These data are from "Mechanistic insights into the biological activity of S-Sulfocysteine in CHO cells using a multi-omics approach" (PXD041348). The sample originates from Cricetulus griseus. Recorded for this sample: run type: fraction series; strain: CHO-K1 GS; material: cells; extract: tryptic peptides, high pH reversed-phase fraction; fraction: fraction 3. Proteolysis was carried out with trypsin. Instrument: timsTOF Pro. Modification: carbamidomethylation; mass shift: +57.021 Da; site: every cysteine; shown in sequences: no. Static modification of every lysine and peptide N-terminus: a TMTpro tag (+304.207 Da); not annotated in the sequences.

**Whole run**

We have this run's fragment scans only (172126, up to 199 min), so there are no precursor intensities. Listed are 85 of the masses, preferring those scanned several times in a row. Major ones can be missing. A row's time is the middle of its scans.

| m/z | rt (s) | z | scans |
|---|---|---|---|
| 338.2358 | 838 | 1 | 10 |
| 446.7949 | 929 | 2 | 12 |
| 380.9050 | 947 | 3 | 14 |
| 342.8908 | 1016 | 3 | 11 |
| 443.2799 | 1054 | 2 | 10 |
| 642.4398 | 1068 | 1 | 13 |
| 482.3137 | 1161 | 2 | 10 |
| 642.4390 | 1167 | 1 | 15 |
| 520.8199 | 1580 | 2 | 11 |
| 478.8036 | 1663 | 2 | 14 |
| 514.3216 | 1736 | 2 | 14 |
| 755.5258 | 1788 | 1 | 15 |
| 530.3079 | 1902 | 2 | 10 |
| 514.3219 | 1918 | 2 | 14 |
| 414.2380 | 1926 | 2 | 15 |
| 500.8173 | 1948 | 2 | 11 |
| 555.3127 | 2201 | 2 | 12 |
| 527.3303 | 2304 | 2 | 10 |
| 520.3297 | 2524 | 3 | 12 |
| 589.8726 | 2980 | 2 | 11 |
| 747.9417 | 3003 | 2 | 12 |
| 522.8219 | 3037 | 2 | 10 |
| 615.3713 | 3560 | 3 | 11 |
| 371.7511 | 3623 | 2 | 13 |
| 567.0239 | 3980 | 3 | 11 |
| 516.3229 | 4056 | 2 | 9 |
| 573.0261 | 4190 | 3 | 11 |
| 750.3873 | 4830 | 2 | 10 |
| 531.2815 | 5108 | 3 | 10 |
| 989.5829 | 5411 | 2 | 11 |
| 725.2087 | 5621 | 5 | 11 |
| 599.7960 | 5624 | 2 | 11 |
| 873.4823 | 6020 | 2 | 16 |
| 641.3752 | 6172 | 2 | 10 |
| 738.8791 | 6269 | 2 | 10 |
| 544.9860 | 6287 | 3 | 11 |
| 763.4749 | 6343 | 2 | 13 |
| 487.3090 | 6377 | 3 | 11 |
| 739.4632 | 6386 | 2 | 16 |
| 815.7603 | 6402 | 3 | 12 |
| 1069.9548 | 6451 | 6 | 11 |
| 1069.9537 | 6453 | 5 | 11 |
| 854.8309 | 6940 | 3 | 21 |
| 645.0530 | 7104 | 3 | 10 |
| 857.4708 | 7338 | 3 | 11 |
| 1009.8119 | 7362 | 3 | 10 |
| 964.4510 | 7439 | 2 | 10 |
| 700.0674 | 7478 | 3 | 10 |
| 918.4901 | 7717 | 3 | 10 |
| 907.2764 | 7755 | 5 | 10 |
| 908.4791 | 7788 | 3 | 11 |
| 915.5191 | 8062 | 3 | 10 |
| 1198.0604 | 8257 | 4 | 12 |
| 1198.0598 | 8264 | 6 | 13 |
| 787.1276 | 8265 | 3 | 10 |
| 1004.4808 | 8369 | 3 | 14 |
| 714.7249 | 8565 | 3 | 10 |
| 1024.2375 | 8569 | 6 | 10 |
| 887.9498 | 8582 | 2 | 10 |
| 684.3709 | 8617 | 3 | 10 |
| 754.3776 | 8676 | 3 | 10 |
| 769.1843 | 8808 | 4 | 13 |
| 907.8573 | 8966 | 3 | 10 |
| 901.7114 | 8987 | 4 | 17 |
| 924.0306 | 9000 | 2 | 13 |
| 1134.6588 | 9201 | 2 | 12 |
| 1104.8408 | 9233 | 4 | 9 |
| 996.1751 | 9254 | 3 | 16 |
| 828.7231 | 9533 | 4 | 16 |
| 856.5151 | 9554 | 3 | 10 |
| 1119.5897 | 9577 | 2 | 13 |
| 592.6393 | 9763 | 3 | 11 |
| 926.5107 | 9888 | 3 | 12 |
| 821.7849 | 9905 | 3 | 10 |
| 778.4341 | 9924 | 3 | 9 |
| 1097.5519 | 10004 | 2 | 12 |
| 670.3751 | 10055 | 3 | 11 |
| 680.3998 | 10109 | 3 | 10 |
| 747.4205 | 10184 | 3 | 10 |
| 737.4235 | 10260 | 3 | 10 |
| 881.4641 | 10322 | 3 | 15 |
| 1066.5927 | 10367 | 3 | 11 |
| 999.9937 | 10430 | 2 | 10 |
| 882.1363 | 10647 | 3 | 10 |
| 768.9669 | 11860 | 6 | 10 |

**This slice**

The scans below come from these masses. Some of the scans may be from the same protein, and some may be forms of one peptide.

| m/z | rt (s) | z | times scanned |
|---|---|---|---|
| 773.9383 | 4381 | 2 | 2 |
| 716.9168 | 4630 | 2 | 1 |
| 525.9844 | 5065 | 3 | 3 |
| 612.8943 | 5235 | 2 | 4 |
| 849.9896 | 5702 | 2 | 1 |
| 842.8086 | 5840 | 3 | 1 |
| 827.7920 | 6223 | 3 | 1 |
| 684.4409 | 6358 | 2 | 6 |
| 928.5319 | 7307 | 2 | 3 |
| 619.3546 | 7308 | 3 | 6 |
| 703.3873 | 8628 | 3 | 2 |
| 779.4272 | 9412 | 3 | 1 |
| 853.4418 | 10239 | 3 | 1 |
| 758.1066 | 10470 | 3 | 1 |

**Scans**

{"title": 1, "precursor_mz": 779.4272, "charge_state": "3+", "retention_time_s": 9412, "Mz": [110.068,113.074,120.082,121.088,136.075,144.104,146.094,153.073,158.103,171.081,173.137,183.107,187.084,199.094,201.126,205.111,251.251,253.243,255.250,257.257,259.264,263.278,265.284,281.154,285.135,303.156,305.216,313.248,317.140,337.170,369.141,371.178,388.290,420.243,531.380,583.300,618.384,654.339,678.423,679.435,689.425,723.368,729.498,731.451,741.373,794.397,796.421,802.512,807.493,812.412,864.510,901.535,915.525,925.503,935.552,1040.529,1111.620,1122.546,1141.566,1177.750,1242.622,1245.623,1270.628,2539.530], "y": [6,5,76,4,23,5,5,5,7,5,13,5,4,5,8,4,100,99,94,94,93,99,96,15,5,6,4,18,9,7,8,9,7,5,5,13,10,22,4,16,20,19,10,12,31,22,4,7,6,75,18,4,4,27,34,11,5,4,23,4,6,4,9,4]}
First choice: DYASALDTFIAGQKLD (99%)
From: Protein SGT1 homolog (Sugt1, A0A8C2MWC2)
Peak assignments:
y3: 679.435
y4: 807.493
y5: 864.510
y6: 935.552
b1: 420.243
b2: 583.300
b3: 654.339
b4: 741.373
b5: 812.412
b6: 925.503
b7: 1040.529
b8: 1141.566
b4-H2O: 723.368
b5-H2O: 794.397
b9-H2O: 1270.628
internal AGQK: 689.425
imm(F): 120.082
imm(Y): 136.075
tag ion: 305.216

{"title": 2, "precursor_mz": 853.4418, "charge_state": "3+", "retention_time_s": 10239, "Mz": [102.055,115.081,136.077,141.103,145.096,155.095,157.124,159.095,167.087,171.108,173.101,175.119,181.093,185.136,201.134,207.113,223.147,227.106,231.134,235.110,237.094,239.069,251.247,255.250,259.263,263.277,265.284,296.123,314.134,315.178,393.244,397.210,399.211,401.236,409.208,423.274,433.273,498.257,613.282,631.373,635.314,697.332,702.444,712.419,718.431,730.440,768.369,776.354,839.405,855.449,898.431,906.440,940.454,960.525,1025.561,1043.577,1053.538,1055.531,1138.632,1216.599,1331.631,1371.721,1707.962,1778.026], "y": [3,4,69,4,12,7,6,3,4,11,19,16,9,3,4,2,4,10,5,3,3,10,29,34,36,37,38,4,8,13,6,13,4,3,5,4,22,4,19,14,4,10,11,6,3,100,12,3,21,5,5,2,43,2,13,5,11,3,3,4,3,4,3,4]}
First choice: QPTVPESLADYITAAYVEMR (99%)
From: DNA replication licensing factor MCM7 (Mcm7, A0A8C2MVH8)
Peak assignments:
y1: 175.119
y5: 697.332
y6: 768.369
y7: 839.405
y8: 940.454
y9: 1053.538
y10: 1216.599
y11: 1331.631
b1: 433.273
b3: 631.373
b4: 730.440
b7: 1043.577
b7-H2O: 1025.561
b8-H2O: 1138.632
a4: 702.444
internal PES-H2O: 296.123
internal PES: 314.134
internal PESLA: 498.257
internal PESLAD: 613.282
imm(E): 102.055
imm(Y): 136.077

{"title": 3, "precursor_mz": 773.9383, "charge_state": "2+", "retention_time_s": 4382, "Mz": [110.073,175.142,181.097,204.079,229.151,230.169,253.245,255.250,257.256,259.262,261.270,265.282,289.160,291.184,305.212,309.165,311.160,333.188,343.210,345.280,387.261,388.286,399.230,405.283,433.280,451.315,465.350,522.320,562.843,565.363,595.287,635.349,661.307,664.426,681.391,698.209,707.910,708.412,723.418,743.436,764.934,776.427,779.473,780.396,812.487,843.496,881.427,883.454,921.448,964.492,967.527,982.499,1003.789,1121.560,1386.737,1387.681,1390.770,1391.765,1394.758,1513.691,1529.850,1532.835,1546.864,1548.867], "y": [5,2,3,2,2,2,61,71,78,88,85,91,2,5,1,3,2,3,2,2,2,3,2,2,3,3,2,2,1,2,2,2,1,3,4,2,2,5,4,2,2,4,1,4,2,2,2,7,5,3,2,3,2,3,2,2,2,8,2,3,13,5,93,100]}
First choice: QFTSDVKN (85%)
From: Protein SGT1 homolog (Sugt1, A0A8C2MWC2)
Peak assignments:
y2: 565.363
y3: 664.426
y4: 779.473
y6: 967.527
b1: 433.280
b3: 681.391
b5: 883.454
b6: 982.499
b7^2+: 707.910
b6-H2O: 964.492
a1: 405.283
prec-H2O^2+: 764.934
prec: 1546.864
tag ion: 305.212

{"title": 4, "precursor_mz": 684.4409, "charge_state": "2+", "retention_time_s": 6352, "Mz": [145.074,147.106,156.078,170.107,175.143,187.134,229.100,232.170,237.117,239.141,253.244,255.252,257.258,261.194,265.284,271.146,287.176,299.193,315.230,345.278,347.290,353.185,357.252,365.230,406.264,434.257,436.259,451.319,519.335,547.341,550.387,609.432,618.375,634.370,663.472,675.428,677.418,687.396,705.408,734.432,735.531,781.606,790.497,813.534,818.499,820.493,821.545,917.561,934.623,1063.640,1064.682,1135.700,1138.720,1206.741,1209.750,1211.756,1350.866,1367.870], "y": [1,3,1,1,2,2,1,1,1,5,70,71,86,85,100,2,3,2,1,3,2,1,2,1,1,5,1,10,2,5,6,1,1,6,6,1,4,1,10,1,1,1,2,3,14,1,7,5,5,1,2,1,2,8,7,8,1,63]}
First choice: ELSALVK (90%)
From: Protein SGT1 homolog (Sugt1, A0A8C2MWC2)
Peak assignments:
y1: 451.319
y2: 550.387
y3: 663.472
y5: 821.545
y6: 934.623
b1: 434.257
b2: 547.341
b3: 634.370
b4: 705.408
b5: 818.499
b6: 917.561
b4-H2O: 687.396
a1: 406.264
a4: 677.418
a5: 790.497
prec-H2O^2+: 675.428
prec: 1367.870

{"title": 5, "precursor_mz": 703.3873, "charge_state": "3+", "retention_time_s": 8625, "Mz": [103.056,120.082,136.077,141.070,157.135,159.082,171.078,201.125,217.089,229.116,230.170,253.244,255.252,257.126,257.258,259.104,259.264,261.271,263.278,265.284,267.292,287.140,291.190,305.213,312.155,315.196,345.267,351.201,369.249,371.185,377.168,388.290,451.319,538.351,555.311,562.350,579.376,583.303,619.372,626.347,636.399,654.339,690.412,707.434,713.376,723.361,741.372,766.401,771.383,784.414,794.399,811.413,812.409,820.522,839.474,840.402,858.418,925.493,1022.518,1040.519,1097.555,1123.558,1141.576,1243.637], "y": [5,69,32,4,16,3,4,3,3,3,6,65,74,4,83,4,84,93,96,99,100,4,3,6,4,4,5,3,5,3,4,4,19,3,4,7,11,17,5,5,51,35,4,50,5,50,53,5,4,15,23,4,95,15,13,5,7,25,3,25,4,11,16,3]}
Compared with scan 1, this peptide measures about 228.12 Da lighter. Shared peaks include scan 1's b2, b3, b4, b5, b6, b7 and b8. Moved by the same mass: scan 1's y3 to 451.319 (y1 here), y4 to 579.376 (y2 here), y5 to 636.399 (y3 here), y6 to 707.434 (y4 here).
First choice: DYASALDTFIAGQK (99%)
From: Protein SGT1 homolog (Sugt1, A0A8C2MWC2)
Peak assignments:
y1: 451.319
y2: 579.376
y3: 636.399
y4: 707.434
y5: 820.522
b2: 583.303
b3: 654.339
b4: 741.372
b5: 812.409
b6: 925.493
b7: 1040.519
b8: 1141.576
y2-NH3: 562.350
y3-NH3: 619.372
y4-NH3: 690.412
b4-H2O: 723.361
b5-H2O: 794.399
b7-H2O: 1022.518
b8-H2O: 1123.558
a2: 555.311
a3: 626.347
a4: 713.376
a5: 784.414
internal LD-CO: 201.125
internal LD: 229.116
internal AGQ: 257.126
imm(F): 120.082
imm(Y): 136.077
tag ion: 305.213

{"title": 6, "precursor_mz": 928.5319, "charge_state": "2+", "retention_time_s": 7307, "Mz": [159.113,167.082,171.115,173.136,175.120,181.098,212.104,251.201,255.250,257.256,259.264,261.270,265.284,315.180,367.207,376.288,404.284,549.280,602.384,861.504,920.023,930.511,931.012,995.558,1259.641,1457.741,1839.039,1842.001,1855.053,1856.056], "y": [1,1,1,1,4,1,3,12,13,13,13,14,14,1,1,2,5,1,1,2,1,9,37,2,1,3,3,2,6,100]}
First choice: SLELNPNNPTAILR (60%)
From: Protein SGT1 homolog (Sugt1, A0A8C2MWC2), if the peptide is right
Peak assignments:
y1: 175.120
y9: 995.558
b5: 861.504
prec-NH3^2+: 920.023
prec: 1856.056

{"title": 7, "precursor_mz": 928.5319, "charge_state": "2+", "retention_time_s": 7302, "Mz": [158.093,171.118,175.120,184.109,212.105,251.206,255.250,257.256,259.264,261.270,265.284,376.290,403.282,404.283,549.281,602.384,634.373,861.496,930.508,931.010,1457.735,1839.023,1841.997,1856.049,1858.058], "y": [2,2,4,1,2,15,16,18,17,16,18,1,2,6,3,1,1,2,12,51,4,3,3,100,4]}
First choice: SLELNPNNPTAILR (60%)
From: Protein SGT1 homolog (Sugt1, A0A8C2MWC2), if the peptide is right
Peak assignments:
y1: 175.120
b3: 634.373
b5: 861.496
y1-NH3: 158.093
prec: 1856.049

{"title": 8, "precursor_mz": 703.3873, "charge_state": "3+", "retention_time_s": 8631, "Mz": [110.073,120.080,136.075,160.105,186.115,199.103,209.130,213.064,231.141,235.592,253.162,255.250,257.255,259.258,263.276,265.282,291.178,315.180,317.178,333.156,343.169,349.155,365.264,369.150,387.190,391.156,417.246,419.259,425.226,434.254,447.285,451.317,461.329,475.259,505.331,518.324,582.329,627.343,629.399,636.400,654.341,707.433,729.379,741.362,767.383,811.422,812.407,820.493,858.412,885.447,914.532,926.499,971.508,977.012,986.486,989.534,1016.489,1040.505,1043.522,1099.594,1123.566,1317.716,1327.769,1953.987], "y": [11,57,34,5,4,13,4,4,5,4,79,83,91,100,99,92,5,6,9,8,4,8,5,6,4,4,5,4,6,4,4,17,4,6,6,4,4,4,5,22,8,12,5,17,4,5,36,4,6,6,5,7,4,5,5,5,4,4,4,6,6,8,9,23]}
Same precursor as scan 5 and at about the same time. Shared peaks include scan 5's b3, b4, b5, b7, y1, y3 and y4.
First choice: DYASALDTFIAGQK (99%)
From: Protein SGT1 homolog (Sugt1, A0A8C2MWC2)
Peak assignments:
y1: 451.317
y3: 636.400
y4: 707.433
b3: 654.341
b4: 741.362
b5: 812.407
b7: 1040.505
b8-H2O: 1123.566
imm(F): 120.080
imm(Y): 136.075

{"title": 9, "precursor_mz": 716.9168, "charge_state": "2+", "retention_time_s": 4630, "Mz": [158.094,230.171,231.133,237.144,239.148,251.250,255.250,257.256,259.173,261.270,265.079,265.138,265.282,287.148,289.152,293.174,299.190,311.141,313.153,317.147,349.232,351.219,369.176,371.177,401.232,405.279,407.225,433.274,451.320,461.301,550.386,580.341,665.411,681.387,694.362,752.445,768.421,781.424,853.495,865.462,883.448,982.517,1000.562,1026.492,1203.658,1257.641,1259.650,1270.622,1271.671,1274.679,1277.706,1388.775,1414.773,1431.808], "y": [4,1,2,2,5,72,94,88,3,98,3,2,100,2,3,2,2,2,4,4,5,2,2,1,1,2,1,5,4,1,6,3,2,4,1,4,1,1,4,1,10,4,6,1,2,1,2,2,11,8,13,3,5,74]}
Compared with scan 3, this peptide measures about 114.04 Da lighter. Recurring here: scan 3's b1, b3, b5 and b6. Shifted by that mass: that scan's y2 to 451.320 (y1 here), y3 to 550.386 (y2 here), y6 to 853.495 (y5 here).
First choice: QFTSDVK (90%)
From: Protein SGT1 homolog (Sugt1, A0A8C2MWC2)
Peak assignments:
y1: 451.320
y2: 550.386
y3: 665.411
y4: 752.445
y5: 853.495
y6: 1000.562
b1: 433.274
b2: 580.341
b3: 681.387
b4: 768.421
b5: 883.448
b6: 982.517
a1: 405.279

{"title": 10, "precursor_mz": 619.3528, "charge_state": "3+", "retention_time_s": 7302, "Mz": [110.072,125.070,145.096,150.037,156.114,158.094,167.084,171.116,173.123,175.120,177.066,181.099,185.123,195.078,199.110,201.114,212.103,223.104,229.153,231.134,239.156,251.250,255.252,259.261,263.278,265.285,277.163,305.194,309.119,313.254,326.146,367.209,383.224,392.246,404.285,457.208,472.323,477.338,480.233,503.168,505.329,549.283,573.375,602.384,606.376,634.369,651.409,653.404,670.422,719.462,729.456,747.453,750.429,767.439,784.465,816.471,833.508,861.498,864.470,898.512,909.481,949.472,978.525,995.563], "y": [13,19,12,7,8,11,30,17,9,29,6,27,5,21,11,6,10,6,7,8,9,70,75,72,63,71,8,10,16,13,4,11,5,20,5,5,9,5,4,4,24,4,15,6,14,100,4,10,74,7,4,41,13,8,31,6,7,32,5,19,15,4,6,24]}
First choice: SLELNPNNPTAILR (99%)
From: Protein SGT1 homolog (Sugt1, A0A8C2MWC2)
Peak assignments:
y1: 175.120
y4: 472.323
y5: 573.375
y6: 670.422
y7: 784.465
y8: 898.512
y9: 995.563
b1: 392.246
b2: 505.329
b3: 634.369
b4: 747.453
b5: 861.498
y1-NH3: 158.094
y6-NH3: 653.404
y7-NH3: 767.439
y9-NH3: 978.525
a2: 477.338
a3: 606.376
a4: 719.462
a5: 833.508
internal NPN: 326.146

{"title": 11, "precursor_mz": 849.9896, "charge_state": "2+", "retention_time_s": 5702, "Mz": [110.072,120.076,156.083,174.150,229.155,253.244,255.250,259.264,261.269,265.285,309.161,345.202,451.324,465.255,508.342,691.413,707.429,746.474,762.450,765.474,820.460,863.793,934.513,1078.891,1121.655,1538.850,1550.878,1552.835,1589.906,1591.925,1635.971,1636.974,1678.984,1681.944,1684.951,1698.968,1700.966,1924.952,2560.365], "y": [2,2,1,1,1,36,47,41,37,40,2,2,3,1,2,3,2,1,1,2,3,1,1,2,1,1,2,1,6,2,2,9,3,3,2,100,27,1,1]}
First choice: CILAGDSAVGK (90%)
From: Putative intraflagellar transport protein 27 like protein (H671_2g5964, A0A061IEG1)
Peak assignments:
y1: 451.324
y2: 508.342
y5: 765.474
y9: 1121.655
b3: 691.413
b4: 762.450
b6: 934.513
prec: 1698.968

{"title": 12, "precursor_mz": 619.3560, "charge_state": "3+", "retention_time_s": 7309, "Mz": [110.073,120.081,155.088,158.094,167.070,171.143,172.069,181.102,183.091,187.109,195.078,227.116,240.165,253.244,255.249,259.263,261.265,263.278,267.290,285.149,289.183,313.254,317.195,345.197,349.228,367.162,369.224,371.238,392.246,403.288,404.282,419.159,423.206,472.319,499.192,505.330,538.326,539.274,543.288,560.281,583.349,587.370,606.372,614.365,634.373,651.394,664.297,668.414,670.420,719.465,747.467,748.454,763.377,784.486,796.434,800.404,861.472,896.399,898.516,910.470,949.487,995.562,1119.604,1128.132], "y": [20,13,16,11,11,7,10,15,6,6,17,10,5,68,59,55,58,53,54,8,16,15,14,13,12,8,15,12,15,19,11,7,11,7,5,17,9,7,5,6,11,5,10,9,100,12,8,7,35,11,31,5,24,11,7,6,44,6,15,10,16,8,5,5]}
Same precursor as scan 10 and at about the same time. The peaks in common include scan 10's b1, b2, b3, b4, y4, y6, y8 and y9.
First choice: SLELNPNNPTAILR (99%)
From: Protein SGT1 homolog (Sugt1, A0A8C2MWC2)
Peak assignments:
y4: 472.319
y6: 670.420
y8: 898.516
y9: 995.562
b1: 392.246
b2: 505.330
b3: 634.373
b4: 747.467
y1-NH3: 158.094
a3: 606.372
a4: 719.465

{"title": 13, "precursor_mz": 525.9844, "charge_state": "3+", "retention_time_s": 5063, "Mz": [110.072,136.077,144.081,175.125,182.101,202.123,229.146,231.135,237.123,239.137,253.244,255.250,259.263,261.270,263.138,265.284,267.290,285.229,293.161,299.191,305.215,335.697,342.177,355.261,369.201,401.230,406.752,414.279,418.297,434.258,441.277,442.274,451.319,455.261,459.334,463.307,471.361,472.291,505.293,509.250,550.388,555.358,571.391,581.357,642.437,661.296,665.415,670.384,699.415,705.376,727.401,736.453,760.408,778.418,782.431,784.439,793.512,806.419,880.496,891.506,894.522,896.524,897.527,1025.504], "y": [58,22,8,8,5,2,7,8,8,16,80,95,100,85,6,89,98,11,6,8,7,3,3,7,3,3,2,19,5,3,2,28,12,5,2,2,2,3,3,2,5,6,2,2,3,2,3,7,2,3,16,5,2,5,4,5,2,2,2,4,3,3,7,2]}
First choice: HLDGIADVK (99%)
From: Protein SGT1 homolog (Sugt1, A0A8C2MWC2)
Peak assignments:
y1: 451.319
y2: 550.388
y3: 665.415
y4: 736.453
b1: 442.274
b2: 555.358
b3: 670.384
b3^2+: 335.697
b4: 727.401
a1: 414.279
a4: 699.415
imm(H): 110.072
tag ion: 305.215

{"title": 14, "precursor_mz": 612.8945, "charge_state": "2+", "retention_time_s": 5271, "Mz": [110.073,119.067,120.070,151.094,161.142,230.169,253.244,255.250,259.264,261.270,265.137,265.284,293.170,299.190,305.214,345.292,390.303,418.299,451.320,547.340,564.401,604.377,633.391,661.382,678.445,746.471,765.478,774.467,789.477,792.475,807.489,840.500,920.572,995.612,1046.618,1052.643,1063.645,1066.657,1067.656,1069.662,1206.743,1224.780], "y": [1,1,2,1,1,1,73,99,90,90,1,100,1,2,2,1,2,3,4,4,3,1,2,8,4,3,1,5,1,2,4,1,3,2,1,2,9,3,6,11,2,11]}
First choice: unknown

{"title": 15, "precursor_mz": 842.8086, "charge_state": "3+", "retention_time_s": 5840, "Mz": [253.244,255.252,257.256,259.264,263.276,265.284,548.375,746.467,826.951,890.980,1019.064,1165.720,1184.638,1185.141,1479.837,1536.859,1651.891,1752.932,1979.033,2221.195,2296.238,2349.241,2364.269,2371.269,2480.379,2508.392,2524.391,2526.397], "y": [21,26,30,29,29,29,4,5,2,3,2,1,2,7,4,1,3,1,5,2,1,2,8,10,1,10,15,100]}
First choice: WEKLEGQGDEPTPK (90%)
From: Protein SGT1 homolog (Sugt1, A0A8C2MWC2)
Peak assignments:
y2: 548.375
y4: 746.467
b4: 1165.720
b7: 1479.837
b8: 1536.859
b9: 1651.891
b10^2+: 890.980
b12: 1979.033
prec: 2526.397

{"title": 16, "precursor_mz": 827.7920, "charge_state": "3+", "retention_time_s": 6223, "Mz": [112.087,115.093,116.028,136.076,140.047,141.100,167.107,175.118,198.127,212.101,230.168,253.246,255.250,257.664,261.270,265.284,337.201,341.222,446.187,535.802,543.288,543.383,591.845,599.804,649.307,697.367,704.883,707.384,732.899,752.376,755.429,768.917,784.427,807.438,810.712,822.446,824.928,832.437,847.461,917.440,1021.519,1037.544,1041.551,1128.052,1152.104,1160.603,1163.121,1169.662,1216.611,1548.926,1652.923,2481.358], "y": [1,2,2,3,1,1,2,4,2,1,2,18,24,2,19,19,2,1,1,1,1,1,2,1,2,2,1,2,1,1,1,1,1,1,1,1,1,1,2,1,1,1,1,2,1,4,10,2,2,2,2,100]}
First choice: NDDKTPQGAVPAYLLDR (90%)
From: Ribosome biogenesis protein NSA2 homolog (Nsa2, A0A3L7I5Q8)
Peak assignments:
y1: 175.118
y7: 847.461
b3: 649.307
b8^2+: 732.899
prec: 2481.358
imm(R-NH3): 112.087
imm(Y): 136.076

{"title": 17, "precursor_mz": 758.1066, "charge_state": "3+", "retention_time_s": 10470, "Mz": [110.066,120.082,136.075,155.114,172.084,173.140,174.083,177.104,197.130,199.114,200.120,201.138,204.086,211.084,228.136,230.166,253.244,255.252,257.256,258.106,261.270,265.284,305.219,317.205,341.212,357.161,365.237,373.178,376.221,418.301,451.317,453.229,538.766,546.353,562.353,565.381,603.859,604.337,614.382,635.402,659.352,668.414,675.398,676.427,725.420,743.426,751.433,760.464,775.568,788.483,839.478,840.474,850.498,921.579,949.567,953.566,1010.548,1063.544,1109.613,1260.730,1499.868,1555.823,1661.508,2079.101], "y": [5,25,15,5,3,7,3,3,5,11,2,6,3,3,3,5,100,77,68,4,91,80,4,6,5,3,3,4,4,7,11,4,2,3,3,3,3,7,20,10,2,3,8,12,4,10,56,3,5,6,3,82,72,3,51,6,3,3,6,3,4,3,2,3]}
First choice: LFADVVQELLPEYK (99%)
From: DNA replication licensing factor MCM7 (Mcm7, A0A8C2MVH8)
Peak assignments:
y1: 451.317
y2: 614.382
y3: 743.426
y4: 840.474
y5: 953.566
b1: 418.301
b4: 751.433
b5: 850.498
b6: 949.567
y3-H2O: 725.420
imm(F): 120.082
imm(Y): 136.075

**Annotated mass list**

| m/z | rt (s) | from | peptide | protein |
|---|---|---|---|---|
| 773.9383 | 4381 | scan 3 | QFTSDVKN | Sugt1 |
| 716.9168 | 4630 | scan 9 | QFTSDVK | Sugt1 |
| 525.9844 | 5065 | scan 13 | HLDGIADVK | Sugt1 |
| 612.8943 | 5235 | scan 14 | unknown | - |
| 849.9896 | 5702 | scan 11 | CILAGDSAVGK | Putative intraflagellar transport protein 27 like protein (A0A061IEG1) |
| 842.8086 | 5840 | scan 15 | WEKLEGQGDEPTPK | Sugt1 |
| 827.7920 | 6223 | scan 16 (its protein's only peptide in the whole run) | NDDKTPQGAVPAYLLDR | Nsa2 (rests on one peptide) |
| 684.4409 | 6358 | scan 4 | ELSALVK | Sugt1 |
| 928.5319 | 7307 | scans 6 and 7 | SLELNPNNPTAILR (uncertain) | Sugt1, if the peptide is right |
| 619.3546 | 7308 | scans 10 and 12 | SLELNPNNPTAILR | Sugt1 |
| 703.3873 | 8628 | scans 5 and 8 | DYASALDTFIAGQK | Sugt1 |
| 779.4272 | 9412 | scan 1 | DYASALDTFIAGQKLD | Sugt1 |
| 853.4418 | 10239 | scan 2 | QPTVPESLADYITAAYVEMR | Mcm7 |
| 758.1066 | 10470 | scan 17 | LFADVVQELLPEYK | Mcm7 |

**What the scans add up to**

- Scans 1, 3, 4, 5, 8, 9, 10, 12, 13 and 15: 8 peptides of Protein SGT1 homolog (Sugt1, A0A8C2MWC2). These scans cover residues 61-69, 71-84, 94-109, 176-182 and 225-246 of its 336 residues. Scans 6 and 7 may belong here too.
- Scans 2 and 17: 2 peptides of DNA replication licensing factor MCM7 (Mcm7, A0A8C2MVH8). These scans cover residues 76-89 and 570-589 of its 719 residues.